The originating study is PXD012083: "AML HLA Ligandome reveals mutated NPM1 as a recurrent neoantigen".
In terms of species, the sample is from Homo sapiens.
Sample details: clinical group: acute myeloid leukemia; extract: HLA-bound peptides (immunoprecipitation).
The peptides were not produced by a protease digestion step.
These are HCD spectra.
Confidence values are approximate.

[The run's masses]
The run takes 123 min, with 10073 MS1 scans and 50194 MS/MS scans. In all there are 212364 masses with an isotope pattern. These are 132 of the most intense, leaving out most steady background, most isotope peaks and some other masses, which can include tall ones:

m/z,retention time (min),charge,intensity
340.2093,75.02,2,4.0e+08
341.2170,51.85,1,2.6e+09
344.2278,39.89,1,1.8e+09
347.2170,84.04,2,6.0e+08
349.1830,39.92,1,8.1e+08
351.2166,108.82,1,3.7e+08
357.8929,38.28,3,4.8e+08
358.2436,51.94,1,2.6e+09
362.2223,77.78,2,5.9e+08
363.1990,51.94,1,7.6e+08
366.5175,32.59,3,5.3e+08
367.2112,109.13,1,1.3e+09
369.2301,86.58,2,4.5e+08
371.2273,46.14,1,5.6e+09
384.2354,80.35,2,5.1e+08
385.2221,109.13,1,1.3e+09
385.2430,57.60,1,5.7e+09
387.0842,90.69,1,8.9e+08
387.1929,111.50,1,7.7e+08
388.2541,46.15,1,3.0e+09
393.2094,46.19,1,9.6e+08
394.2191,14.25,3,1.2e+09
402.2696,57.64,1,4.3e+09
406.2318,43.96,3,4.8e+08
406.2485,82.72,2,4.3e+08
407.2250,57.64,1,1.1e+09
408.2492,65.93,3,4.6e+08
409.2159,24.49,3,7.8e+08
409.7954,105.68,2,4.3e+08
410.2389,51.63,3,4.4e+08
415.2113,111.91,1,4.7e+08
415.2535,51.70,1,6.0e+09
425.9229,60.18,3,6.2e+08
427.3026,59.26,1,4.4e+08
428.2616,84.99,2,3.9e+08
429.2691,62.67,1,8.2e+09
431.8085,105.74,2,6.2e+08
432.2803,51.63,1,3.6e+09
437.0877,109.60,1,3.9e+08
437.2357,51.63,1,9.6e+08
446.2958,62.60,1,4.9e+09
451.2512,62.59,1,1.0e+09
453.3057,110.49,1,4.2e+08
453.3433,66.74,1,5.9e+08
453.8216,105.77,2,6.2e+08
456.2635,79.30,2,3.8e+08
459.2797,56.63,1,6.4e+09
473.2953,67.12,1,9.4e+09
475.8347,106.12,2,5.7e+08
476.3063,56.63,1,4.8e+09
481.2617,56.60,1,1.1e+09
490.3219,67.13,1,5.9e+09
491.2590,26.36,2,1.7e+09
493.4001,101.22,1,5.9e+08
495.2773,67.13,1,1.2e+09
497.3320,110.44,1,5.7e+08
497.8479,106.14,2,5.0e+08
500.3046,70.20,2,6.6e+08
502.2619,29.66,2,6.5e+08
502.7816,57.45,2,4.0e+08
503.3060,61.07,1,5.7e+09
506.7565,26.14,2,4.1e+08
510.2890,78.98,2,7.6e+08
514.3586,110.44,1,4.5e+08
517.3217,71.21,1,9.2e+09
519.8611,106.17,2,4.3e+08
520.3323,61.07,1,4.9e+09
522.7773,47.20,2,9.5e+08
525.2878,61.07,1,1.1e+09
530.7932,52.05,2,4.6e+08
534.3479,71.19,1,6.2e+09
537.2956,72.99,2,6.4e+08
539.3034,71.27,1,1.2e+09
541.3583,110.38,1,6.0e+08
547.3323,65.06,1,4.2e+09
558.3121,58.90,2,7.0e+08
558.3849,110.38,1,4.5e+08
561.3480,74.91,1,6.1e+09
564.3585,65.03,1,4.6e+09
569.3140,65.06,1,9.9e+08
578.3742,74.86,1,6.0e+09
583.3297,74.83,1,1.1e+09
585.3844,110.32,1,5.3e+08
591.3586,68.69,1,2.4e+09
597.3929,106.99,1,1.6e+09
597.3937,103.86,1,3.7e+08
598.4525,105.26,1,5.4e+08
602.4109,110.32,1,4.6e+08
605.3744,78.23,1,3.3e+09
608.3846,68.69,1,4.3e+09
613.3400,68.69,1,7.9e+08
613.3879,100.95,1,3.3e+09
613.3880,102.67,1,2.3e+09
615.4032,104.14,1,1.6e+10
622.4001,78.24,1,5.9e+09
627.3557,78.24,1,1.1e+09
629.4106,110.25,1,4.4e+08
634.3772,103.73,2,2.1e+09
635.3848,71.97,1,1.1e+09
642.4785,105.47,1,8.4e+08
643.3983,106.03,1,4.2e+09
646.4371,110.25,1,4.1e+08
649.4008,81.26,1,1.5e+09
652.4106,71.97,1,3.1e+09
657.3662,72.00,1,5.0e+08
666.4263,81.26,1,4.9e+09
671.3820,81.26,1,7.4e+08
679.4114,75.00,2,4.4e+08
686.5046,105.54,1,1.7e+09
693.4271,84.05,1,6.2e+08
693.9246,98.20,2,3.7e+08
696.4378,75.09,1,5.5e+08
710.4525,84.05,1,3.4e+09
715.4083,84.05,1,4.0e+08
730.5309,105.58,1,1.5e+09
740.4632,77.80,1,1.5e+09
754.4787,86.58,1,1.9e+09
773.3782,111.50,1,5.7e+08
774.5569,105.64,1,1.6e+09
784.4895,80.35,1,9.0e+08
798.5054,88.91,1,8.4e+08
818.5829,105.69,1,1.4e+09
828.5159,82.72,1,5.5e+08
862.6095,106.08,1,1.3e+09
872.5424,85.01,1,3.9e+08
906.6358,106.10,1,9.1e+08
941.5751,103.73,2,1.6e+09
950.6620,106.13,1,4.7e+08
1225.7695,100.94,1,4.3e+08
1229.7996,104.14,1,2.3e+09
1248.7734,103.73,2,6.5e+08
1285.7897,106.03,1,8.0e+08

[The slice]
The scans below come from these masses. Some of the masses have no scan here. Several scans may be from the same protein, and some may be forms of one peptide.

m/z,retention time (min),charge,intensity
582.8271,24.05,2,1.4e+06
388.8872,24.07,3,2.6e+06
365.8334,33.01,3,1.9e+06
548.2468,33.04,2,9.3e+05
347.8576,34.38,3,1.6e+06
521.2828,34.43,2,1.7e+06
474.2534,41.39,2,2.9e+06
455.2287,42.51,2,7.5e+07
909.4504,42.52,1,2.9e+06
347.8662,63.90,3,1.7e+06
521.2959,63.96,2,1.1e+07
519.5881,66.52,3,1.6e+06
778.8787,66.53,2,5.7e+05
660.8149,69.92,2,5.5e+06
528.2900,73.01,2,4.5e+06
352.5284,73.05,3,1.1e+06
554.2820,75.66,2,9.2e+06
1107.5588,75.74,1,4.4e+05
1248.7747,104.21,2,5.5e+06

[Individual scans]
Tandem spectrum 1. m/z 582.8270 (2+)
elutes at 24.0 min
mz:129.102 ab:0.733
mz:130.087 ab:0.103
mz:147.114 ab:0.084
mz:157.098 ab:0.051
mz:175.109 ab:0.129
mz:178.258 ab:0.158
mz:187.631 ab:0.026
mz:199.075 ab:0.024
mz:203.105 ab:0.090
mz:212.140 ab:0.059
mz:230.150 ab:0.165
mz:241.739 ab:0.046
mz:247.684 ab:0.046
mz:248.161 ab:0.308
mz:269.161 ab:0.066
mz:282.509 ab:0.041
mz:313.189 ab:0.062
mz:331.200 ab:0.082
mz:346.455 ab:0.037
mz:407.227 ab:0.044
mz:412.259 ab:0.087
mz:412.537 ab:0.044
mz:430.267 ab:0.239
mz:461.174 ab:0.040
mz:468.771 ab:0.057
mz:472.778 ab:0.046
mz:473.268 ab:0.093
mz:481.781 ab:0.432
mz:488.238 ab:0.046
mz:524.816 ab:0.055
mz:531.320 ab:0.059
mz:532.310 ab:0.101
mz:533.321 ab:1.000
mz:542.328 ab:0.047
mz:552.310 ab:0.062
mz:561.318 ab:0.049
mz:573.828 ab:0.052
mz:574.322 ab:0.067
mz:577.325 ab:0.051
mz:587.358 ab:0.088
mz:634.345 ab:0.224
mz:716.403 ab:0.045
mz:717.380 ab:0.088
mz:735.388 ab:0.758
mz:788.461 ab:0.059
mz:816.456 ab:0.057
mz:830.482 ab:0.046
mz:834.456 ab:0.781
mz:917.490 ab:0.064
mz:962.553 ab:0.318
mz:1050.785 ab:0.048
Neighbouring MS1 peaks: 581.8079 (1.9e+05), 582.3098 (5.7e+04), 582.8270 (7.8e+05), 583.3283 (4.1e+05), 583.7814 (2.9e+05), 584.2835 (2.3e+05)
Candidates: {"TTKVTGSLETK": 0.99}
Assignments:
129.102 y(1)-H2O
130.087 y(1)-NH3
147.114 y(1)
175.109 a(2)
203.105 b(2)
230.150 y(2)-H2O
248.161 y(2)
313.189 b(3)-H2O
331.200 b(3)
412.259 b(4)-H2O
430.267 b(4)
472.778 y(9)-H2O 2+
473.268 y(4)-NH3
481.781 y(9) 2+
531.320 b(5)
532.310 y(10) 2+
573.828 prec-H2O 2+
574.322 prec-NH3 2+
577.325 y(5)
634.345 y(6)
717.380 y(7)-H2O
735.388 y(7)
788.461 b(8)
816.456 y(8)-H2O
834.456 y(8)
917.490 b(9)
962.553 y(9)

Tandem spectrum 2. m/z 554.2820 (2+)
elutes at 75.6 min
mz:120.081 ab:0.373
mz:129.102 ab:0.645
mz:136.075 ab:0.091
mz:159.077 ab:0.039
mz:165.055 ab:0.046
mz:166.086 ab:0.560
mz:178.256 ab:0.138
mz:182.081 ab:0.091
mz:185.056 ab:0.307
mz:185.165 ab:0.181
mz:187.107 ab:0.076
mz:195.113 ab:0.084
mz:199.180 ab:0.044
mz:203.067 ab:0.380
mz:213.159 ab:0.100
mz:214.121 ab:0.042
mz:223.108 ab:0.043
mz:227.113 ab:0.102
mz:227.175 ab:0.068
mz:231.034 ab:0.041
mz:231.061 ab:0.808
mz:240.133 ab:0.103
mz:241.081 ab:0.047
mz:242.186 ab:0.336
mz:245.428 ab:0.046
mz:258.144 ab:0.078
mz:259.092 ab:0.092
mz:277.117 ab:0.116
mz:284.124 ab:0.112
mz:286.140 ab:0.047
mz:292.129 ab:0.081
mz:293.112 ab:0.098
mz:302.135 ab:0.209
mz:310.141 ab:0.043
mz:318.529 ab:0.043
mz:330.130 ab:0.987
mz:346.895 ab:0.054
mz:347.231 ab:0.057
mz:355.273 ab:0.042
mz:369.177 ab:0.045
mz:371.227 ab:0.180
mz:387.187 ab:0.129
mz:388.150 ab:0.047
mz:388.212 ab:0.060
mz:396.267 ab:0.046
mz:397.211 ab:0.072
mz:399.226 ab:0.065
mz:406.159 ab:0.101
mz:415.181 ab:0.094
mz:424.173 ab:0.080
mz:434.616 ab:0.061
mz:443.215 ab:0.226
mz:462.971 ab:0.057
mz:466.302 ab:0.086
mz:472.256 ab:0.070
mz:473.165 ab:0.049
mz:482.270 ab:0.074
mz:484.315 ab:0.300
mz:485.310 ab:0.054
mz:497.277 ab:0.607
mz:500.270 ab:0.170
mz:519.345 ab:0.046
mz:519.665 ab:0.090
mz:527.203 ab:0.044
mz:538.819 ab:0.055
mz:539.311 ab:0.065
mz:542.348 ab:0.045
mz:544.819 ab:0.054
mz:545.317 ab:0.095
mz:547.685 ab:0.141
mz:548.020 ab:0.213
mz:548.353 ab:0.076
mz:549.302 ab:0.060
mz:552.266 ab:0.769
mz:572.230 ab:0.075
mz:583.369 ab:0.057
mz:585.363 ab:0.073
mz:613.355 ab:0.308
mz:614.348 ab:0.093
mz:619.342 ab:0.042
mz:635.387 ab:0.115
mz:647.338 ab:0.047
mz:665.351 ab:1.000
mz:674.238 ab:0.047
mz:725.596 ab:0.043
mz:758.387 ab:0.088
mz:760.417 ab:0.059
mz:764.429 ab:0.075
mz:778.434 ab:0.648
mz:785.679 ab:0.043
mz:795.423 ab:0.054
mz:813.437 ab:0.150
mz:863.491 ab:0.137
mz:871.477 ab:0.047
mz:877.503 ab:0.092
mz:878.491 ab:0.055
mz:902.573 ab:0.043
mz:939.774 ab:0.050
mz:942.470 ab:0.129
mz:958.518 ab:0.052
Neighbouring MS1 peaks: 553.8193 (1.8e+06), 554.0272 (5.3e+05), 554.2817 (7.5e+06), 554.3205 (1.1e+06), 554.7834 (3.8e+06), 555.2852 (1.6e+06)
Candidates: {"DDVILKEEF": 0.99}
Assignments:
120.081 F immonium
166.086 y(1)
185.165 internal VI-CO
199.180 internal IL-CO
203.067 a(2)
213.159 internal VI
227.175 internal IL
231.061 b(2)
240.133 internal KE-H2O
241.081 internal EE-H2O
242.186 internal LK
258.144 internal KE
259.092 internal EE
277.117 y(2)-H2O
302.135 a(3)
330.130 b(3)
355.273 internal ILK
369.177 internal KEE-H2O
371.227 internal LKE
387.187 internal KEE
406.159 y(3)-H2O
424.173 y(3)
443.215 b(4)
484.315 internal ILKE
500.270 internal LKEE
552.266 y(4)
647.338 y(5)-H2O
665.351 y(5)
778.434 y(6)
795.423 b(7)-H2O
813.437 b(7)
877.503 y(7)
942.470 b(8)

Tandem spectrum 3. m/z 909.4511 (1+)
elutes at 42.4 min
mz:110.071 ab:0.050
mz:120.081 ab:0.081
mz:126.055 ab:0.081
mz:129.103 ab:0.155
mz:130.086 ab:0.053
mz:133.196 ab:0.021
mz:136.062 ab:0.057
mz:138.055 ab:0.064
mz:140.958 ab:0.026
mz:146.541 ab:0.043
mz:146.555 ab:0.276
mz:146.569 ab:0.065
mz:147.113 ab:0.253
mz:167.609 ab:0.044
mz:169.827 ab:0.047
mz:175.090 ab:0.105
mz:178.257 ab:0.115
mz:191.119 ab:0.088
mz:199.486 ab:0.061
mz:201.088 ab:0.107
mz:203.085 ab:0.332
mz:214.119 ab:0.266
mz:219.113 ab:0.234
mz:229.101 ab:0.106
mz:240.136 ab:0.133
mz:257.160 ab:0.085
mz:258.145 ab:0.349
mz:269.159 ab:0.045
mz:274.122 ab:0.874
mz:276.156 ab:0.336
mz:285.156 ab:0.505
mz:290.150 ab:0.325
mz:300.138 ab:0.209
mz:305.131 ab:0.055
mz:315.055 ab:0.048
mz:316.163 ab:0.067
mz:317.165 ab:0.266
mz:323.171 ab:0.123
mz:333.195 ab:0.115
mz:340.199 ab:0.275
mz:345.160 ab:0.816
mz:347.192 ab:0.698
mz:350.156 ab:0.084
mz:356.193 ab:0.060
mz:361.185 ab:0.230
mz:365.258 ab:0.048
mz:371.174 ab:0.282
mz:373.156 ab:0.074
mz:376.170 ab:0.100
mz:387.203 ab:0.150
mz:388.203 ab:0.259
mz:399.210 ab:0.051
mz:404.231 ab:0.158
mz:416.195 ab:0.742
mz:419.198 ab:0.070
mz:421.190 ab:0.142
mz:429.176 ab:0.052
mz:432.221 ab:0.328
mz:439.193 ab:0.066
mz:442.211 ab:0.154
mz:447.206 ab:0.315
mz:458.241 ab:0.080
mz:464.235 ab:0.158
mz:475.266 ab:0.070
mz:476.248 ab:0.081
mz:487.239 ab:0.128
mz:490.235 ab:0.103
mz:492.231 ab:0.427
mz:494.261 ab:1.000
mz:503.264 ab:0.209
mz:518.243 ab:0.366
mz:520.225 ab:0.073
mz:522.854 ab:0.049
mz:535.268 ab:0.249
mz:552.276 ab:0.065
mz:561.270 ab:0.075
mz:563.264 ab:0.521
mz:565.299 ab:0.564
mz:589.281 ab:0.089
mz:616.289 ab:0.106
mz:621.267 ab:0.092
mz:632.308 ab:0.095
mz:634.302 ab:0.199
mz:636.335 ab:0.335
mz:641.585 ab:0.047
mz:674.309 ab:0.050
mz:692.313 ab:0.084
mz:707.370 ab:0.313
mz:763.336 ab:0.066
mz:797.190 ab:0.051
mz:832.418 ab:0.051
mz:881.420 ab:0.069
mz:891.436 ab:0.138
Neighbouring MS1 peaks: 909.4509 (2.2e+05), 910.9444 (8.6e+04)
Candidates: {"MAAAAFAEK": 0.99}
Assignments:
120.081 F immonium
129.103 y(1)-H2O
147.113 y(1)
175.090 a(2)
191.119 internal AF-CO
201.088 internal AE
203.085 b(2)
214.119 internal AAA
219.113 internal AF
258.145 y(2)-H2O
274.122 b(3)
276.156 y(2)
285.156 internal AAAA
290.150 internal AAF
317.165 a(4)
345.160 b(4)
347.192 y(3)
361.185 internal AAAF
388.203 a(5)
416.195 b(5)
476.248 y(4)-H2O
494.261 y(4)
535.268 a(6)
563.264 b(6)
565.299 y(5)
616.289 b(7)-H2O
634.302 b(7)
636.335 y(6)
707.370 y(7)
763.336 b(8)
891.436 prec-H2O

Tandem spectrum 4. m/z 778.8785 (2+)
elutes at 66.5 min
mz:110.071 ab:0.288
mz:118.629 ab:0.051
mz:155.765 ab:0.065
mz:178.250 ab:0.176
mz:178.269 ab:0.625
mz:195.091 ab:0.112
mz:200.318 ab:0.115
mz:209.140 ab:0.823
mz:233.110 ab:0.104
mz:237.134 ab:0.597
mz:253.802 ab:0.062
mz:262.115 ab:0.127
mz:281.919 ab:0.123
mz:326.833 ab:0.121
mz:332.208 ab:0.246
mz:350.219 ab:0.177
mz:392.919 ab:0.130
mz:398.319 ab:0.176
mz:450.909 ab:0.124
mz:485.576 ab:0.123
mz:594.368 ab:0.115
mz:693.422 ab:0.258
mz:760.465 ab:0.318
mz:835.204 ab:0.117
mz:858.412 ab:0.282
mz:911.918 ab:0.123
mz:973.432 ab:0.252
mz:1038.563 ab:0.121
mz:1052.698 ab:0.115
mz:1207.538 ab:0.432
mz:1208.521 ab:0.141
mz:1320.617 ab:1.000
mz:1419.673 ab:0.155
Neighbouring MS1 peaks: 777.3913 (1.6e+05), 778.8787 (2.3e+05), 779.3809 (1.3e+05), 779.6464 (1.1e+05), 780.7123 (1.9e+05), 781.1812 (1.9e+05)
Candidates: {"HVISFDGSYVNYR": 0.90}
Assignments:
110.071 H immonium
209.140 a(2)
237.134 b(2)
332.208 b(3)-H2O
350.219 b(3)
858.412 y(7)
973.432 y(8)
1207.538 y(10)
1320.617 y(11)
1419.673 y(12)

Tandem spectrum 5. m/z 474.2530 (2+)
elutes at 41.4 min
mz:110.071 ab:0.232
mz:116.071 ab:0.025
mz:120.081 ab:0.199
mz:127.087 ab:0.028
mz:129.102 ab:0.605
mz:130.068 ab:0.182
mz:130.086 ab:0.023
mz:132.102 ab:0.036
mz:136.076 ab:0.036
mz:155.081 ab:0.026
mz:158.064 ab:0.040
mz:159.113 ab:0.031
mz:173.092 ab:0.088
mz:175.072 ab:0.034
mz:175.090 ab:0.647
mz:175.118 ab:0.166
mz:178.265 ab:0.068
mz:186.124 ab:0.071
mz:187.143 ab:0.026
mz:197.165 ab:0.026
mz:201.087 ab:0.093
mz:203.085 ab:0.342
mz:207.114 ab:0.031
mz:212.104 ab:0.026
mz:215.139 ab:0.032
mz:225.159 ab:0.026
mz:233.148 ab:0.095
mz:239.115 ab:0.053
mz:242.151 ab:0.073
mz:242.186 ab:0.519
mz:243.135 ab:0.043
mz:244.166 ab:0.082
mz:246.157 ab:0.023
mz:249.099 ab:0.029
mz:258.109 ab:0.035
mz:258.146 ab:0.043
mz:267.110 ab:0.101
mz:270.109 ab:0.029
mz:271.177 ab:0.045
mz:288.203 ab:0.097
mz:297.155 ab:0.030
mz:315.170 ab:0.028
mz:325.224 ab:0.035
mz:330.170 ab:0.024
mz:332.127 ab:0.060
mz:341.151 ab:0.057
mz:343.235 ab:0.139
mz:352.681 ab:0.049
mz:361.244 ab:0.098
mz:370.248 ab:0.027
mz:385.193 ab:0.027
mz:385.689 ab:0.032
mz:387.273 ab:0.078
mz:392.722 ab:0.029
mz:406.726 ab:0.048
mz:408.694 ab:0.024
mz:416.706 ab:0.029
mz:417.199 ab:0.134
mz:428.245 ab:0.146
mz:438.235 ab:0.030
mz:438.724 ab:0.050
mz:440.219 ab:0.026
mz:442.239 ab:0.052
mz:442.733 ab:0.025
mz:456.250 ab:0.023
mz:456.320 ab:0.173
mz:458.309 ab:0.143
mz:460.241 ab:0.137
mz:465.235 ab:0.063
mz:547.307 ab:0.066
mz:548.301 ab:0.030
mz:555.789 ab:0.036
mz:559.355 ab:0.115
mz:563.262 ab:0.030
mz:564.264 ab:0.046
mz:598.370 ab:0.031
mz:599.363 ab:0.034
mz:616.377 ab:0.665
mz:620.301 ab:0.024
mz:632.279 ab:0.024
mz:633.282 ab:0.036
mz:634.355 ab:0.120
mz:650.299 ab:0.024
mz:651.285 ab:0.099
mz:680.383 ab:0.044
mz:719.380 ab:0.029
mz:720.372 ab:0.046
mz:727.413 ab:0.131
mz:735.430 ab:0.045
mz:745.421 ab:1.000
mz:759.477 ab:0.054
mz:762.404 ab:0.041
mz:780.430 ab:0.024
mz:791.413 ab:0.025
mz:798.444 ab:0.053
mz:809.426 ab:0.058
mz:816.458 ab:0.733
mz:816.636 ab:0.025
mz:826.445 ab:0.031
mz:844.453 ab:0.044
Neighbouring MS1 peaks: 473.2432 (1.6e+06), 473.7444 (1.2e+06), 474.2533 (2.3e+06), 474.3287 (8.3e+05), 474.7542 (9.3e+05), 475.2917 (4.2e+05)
Candidates: {"MAEGTAVLR": 0.99}
Assignments:
155.081 internal TA-H2O
173.092 internal TA
175.090 a(2)
175.118 y(1)
201.087 internal AE
203.085 b(2)
258.109 internal AEG
271.177 y(2)-NH3
288.203 y(2)
332.127 b(3)
370.248 y(3)-NH3
387.273 y(3)
458.309 y(4)
559.355 y(5)
598.370 y(6)-H2O
616.377 y(6)
727.413 y(7)-H2O
745.421 y(7)
798.444 y(8)-H2O
816.458 y(8)

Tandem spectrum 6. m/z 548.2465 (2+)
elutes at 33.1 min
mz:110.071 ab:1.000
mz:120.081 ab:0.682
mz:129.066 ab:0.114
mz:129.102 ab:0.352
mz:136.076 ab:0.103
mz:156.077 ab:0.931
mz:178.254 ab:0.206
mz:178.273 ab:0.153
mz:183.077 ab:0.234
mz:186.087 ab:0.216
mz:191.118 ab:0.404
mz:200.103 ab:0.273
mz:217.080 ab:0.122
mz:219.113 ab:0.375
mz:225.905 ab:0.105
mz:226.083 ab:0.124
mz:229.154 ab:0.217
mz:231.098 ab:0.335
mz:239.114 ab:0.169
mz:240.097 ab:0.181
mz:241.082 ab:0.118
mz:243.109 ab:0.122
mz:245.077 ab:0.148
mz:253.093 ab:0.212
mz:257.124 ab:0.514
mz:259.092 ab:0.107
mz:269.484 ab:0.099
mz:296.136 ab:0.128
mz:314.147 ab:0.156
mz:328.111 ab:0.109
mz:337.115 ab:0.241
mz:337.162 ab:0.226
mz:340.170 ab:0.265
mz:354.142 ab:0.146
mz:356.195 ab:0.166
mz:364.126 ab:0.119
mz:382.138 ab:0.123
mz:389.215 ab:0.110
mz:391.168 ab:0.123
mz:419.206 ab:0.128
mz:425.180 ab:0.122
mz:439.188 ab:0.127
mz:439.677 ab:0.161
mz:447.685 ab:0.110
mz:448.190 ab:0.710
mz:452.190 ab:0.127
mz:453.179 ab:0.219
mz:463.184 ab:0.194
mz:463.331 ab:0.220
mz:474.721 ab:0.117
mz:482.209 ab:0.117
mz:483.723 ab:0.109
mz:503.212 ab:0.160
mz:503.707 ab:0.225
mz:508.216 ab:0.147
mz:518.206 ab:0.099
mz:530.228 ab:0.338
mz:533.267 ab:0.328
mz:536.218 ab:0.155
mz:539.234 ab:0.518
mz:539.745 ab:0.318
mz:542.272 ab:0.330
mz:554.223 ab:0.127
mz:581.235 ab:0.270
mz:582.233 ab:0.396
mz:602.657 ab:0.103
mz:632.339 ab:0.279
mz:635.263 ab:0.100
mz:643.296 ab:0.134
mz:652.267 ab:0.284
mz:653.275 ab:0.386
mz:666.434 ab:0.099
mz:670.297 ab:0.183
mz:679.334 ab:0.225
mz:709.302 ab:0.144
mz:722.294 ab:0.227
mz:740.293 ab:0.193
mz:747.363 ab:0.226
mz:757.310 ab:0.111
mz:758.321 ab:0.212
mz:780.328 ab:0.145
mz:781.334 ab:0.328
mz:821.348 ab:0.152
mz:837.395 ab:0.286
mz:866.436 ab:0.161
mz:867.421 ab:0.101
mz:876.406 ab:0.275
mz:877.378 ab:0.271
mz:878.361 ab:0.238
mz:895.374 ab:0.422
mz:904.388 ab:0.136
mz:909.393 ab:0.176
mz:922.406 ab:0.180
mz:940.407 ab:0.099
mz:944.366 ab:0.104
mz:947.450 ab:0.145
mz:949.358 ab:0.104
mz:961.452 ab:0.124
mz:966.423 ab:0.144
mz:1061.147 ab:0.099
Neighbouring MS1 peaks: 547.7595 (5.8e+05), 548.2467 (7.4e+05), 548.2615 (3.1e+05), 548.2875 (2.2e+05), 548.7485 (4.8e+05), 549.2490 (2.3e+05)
Candidates: {"EESAHWVTH": 0.99}
Assignments:
110.071 H immonium
156.077 y(1)
231.098 a(2)
239.114 y(2)-H2O
241.082 b(2)-H2O
257.124 y(2)
259.092 b(2)
296.136 internal SAH
328.111 b(3)-H2O
340.170 y(5) 2+
356.195 y(3)
419.206 y(7) 2+
425.180 internal ESAH
474.721 y(8)-H2O 2+
483.723 y(8) 2+
536.218 b(5)-H2O
539.234 prec-H2O 2+
542.272 y(4)
554.223 b(5)
679.334 y(5)
722.294 b(6)-H2O
740.293 b(6)
821.348 b(7)-H2O
837.395 y(7)
922.406 b(8)-H2O
940.407 b(8)

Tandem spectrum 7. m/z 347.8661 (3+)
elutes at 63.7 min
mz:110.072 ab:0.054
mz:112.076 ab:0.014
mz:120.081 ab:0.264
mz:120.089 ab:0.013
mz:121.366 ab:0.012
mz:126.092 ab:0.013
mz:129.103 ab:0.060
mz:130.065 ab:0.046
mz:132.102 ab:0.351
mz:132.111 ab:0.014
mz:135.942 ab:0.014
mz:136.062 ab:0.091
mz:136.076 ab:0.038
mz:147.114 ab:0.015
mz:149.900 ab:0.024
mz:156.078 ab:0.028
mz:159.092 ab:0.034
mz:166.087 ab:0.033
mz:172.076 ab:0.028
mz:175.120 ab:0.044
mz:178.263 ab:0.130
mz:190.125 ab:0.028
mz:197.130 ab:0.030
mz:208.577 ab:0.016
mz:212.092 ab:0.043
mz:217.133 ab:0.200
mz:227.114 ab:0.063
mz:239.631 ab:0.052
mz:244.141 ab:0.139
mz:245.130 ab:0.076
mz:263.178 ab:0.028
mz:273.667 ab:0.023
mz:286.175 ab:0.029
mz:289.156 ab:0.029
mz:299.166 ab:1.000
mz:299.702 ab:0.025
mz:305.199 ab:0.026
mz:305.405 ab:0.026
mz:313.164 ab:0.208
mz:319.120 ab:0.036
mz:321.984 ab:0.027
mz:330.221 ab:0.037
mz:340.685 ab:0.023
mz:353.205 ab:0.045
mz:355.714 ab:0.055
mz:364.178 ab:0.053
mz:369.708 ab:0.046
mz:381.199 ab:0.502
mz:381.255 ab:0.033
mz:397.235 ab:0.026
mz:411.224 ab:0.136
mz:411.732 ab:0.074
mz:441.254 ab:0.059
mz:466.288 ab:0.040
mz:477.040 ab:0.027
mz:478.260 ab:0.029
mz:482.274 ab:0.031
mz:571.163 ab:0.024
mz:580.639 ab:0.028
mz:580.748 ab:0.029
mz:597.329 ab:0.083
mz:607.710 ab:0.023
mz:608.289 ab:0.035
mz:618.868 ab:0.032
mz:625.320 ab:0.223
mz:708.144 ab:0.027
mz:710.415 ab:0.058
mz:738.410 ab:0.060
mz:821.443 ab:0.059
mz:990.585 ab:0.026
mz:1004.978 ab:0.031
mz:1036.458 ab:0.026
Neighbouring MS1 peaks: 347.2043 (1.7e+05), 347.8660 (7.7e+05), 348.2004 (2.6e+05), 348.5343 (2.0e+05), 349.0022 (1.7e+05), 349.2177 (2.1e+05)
Candidates: {"SRHPFLTAL": 0.99}
Assignments:
110.072 H immonium
120.081 F immonium
132.102 y(1)
217.133 internal PF-CO
227.114 b(2)-NH3
239.631 b(4) 2+
244.141 b(2)
245.130 internal PF
286.175 y(3)-H2O
313.164 b(5) 2+
353.205 a(3)
364.178 b(3)-NH3
369.708 b(6) 2+
381.199 b(3)
411.224 b(7)-H2O 2+
478.260 b(4)
597.329 a(5)
608.289 b(5)-NH3
625.320 b(5)
710.415 a(6)
738.410 b(6)
821.443 b(7)-H2O

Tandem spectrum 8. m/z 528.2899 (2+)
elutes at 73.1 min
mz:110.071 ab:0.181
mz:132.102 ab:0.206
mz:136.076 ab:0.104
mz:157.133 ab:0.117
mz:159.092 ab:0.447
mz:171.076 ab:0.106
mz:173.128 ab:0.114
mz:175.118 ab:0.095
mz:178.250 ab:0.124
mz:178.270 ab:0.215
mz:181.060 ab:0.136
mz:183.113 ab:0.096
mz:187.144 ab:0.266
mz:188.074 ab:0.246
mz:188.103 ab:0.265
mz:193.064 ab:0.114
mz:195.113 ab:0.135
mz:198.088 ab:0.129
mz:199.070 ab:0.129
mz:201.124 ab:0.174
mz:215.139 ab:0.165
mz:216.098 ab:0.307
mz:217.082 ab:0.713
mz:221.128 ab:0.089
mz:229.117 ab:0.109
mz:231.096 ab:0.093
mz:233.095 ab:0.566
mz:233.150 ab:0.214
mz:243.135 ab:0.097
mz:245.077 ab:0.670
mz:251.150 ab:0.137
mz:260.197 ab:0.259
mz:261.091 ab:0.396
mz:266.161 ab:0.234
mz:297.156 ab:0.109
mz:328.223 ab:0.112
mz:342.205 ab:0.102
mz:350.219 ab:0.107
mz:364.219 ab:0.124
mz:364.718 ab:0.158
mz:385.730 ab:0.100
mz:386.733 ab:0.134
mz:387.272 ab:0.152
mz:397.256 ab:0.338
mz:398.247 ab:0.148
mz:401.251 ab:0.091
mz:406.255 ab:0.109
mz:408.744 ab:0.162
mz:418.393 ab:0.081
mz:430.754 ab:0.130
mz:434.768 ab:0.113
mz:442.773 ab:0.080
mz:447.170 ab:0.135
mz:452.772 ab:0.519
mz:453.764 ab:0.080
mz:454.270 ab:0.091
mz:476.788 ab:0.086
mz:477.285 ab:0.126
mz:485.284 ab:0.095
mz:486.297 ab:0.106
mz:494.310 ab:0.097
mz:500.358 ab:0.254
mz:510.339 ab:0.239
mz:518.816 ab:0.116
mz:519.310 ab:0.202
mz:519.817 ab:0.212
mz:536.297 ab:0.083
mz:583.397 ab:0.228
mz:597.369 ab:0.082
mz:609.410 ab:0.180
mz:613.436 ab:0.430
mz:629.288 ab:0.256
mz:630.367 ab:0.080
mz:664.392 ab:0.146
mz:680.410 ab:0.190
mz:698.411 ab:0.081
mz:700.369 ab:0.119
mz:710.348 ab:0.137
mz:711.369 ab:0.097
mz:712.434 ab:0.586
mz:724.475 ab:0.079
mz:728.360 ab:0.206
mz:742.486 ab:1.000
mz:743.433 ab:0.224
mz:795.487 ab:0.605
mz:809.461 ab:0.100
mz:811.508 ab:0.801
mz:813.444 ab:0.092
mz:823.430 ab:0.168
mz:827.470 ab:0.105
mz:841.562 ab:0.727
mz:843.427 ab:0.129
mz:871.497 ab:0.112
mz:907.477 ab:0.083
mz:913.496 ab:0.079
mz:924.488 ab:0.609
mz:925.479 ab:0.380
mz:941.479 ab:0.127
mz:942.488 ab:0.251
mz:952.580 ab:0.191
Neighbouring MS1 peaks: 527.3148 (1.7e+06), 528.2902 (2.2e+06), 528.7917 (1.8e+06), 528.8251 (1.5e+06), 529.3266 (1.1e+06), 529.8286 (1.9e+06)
Candidates: {"MEWVIHKL": 0.99}
Assignments:
110.071 H immonium
132.102 y(1)
159.092 W immonium
233.095 a(2)
260.197 y(2)
261.091 b(2)
350.219 internal VIH
397.256 y(3)
398.247 y(6) 2+
447.170 b(3)
453.764 y(7)-H2O 2+
454.270 y(7)-H2O 2+ M+1
510.339 y(4)
536.297 internal WVIH
609.410 y(5)
795.487 y(6)

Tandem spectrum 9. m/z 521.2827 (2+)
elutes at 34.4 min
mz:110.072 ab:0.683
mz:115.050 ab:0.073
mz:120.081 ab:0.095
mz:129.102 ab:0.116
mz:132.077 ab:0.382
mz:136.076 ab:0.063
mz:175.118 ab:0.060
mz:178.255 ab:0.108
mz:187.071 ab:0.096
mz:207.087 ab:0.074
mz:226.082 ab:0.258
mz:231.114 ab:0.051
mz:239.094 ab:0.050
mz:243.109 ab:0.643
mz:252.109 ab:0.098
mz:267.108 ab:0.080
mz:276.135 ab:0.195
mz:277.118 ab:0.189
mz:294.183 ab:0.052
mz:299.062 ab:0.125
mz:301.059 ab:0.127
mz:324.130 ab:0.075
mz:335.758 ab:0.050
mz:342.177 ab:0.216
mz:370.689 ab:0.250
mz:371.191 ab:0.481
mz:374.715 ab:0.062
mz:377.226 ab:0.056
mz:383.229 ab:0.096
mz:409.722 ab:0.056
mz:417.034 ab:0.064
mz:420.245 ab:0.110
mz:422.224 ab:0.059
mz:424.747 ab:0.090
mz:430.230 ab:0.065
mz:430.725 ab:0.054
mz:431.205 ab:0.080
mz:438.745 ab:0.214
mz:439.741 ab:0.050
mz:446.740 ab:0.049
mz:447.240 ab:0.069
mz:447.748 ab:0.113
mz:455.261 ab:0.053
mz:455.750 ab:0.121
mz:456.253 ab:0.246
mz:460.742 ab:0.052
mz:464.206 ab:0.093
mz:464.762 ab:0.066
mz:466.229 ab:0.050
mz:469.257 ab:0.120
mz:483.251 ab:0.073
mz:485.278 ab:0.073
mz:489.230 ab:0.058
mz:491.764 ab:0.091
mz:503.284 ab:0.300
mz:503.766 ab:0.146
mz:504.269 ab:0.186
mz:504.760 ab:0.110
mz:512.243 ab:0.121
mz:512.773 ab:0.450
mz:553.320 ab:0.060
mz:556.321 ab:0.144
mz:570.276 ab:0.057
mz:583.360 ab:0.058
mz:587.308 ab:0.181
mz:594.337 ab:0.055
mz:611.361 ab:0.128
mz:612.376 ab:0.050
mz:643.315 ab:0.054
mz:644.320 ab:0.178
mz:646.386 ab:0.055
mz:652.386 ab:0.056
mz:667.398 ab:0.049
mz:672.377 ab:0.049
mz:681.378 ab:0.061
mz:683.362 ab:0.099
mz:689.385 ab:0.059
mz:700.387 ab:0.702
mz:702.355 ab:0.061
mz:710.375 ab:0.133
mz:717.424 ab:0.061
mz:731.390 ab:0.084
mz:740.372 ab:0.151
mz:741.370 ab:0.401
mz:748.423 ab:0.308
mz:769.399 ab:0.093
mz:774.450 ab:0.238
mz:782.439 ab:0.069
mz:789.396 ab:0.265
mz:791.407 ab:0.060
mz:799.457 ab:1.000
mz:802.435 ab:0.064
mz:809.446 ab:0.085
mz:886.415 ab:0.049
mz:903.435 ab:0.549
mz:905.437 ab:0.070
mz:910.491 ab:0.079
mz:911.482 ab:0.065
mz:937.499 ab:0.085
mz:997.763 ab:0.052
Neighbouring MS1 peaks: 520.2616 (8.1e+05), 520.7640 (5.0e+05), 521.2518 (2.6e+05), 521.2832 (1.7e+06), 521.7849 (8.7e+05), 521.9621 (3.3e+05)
Candidates: {"NQVIRHQF": 0.99}
Assignments:
110.072 H immonium
120.081 F immonium
226.082 b(2)-NH3
243.109 b(2)
276.135 y(2)-H2O
277.118 y(2)-NH3
342.177 b(3)
374.715 b(6) 2+
422.224 internal RHQ
430.230 b(7)-NH3 2+
431.205 y(3)
438.745 b(7) 2+
455.261 b(4)
455.750 y(7)-NH3 2+
512.773 prec-NH3 2+
570.276 y(4)-NH3
587.308 y(4)
594.337 b(5)-NH3
611.361 b(5)
683.362 y(5)-NH3
700.387 y(5)
731.390 b(6)-NH3
748.423 b(6)
782.439 y(6)-NH3
799.457 y(6)
910.491 y(7)-NH3

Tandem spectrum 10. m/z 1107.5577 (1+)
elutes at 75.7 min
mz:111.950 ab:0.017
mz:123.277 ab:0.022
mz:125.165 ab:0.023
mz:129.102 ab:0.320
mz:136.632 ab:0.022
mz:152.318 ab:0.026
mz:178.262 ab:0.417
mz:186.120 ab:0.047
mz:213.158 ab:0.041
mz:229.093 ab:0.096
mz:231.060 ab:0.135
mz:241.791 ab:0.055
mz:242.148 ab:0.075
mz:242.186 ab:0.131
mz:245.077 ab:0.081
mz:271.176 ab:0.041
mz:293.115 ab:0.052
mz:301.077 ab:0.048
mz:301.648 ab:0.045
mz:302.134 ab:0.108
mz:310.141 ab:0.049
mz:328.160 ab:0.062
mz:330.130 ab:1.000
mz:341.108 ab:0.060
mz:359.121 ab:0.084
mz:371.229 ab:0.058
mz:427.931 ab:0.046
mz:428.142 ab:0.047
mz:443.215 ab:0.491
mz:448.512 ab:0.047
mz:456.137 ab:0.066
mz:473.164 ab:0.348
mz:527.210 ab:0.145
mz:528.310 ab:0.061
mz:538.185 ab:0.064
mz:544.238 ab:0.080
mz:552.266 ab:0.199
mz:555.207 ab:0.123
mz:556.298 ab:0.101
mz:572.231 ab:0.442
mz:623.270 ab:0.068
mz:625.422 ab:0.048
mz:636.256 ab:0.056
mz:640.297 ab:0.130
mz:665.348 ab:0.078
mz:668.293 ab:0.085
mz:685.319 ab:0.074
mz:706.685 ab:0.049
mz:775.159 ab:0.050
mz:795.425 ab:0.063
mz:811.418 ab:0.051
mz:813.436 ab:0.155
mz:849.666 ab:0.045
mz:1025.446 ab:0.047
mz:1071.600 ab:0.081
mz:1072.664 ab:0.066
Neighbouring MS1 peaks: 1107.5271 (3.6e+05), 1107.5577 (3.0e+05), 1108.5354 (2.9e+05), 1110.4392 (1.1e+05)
The same neutral mass as scan 2, in a different charge state and at about the same time. Shared peaks include that scan's b(2), b(3), b(4), b(7), y(4) and y(5).
Candidates: {"DDVILKEEF": 0.98}
Assignments:
231.060 b(2)
302.134 a(3)
330.130 b(3)
371.229 internal LKE
443.215 b(4)
552.266 y(4)
556.298 b(5)
665.348 y(5)
795.425 b(7)-H2O
813.436 b(7)

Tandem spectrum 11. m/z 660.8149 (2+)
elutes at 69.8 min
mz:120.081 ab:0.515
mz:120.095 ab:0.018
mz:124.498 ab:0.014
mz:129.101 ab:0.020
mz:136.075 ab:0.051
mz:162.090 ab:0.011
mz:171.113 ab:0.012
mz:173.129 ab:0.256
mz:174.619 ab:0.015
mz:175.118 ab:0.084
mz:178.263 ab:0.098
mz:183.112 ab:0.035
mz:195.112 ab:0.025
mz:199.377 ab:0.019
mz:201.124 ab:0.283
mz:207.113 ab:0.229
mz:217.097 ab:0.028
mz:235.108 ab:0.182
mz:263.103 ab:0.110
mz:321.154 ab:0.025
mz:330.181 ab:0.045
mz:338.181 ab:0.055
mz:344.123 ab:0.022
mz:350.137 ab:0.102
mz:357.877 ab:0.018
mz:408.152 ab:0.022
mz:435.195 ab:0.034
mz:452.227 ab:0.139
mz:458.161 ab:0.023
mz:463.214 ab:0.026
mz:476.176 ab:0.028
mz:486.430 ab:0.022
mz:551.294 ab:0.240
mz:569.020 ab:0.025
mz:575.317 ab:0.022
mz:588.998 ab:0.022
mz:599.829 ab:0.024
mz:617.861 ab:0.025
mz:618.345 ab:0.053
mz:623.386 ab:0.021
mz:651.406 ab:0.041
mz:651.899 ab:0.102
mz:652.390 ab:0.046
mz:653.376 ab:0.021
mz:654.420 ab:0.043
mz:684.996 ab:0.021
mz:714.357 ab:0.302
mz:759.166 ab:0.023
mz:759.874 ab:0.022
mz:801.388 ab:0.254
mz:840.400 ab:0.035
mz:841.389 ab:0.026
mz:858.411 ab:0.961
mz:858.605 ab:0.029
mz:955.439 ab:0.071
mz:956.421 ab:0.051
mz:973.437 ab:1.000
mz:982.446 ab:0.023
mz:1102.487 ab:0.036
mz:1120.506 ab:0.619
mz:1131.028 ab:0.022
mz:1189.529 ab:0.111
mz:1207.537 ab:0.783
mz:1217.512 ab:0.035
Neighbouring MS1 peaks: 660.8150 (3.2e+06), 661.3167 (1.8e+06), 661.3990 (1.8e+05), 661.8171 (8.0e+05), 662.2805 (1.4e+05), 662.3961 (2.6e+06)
Against scan 4, this peptide measures about 236.13 Da lighter. The peaks in common include scan 4's y(7), y(8) and y(10).
Candidates: {"ISFDGSYVNYR": 0.99}
Assignments:
120.081 F immonium
136.075 Y immonium
173.129 a(2)
175.118 y(1)
183.112 b(2)-H2O
201.124 b(2)
207.113 internal SF-CO
217.097 internal SF-H2O
235.108 internal SF
263.103 internal FD
321.154 y(2)-NH3
330.181 b(3)-H2O
338.181 y(2)
350.137 internal SFD
435.195 y(3)-NH3
452.227 y(3)
463.214 b(4)
551.294 y(4)
714.357 y(5)
801.388 y(6)
840.400 y(7)-H2O
841.389 y(7)-NH3
858.411 y(7)
973.437 y(8)
1102.487 y(9)-H2O
1120.506 y(9)
1189.529 y(10)-H2O
1207.537 y(10)

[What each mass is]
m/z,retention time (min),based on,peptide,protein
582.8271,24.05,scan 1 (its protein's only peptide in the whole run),TTKVTGSLETK,VDAC1 (rests on one peptide)
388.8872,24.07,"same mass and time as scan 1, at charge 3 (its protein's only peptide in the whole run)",TTKVTGSLETK,VDAC1 (rests on one peptide)
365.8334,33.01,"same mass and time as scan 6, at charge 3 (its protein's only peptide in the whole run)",EESAHWVTH,RTF2 (rests on one peptide)
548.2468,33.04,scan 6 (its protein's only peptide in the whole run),EESAHWVTH,RTF2 (rests on one peptide)
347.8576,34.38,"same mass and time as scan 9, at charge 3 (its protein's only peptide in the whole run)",NQVIRHQF,AUNIP (rests on one peptide)
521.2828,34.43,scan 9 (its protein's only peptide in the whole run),NQVIRHQF,AUNIP (rests on one peptide)
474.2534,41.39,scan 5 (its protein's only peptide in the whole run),MAEGTAVLR,MOB4 (rests on one peptide)
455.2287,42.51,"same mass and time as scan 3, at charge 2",MAAAAFAEK,PRELID3B
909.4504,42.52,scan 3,MAAAAFAEK,PRELID3B
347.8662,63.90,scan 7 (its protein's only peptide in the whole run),SRHPFLTAL,AKT1 (rests on one peptide)
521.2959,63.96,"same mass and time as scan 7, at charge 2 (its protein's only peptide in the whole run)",SRHPFLTAL,AKT1 (rests on one peptide)
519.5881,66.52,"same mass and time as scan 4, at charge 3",HVISFDGSYVNYR,POLR2A
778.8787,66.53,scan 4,HVISFDGSYVNYR,POLR2A
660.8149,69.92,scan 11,ISFDGSYVNYR,POLR2A
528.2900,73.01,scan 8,MEWVIHKL,PRELID3B
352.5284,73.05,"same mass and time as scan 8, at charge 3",MEWVIHKL,PRELID3B
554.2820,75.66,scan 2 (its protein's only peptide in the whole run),DDVILKEEF,PLEK (rests on one peptide)
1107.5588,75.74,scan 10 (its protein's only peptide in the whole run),DDVILKEEF,PLEK (rests on one peptide)
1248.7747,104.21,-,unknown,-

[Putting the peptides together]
- Scans 3 and 8: 2 peptides of PRELI domain containing protein 3B (PRELID3B, Q9Y3B1). These scans cover residues 160-167 and 186-194 of its 194 residues.
- Scans 4 and 11: 2 peptides of DNA-directed RNA polymerase II subunit RPB1 (POLR2A, P24928). These scans cover residues 1384-1396 of its 1970 residues.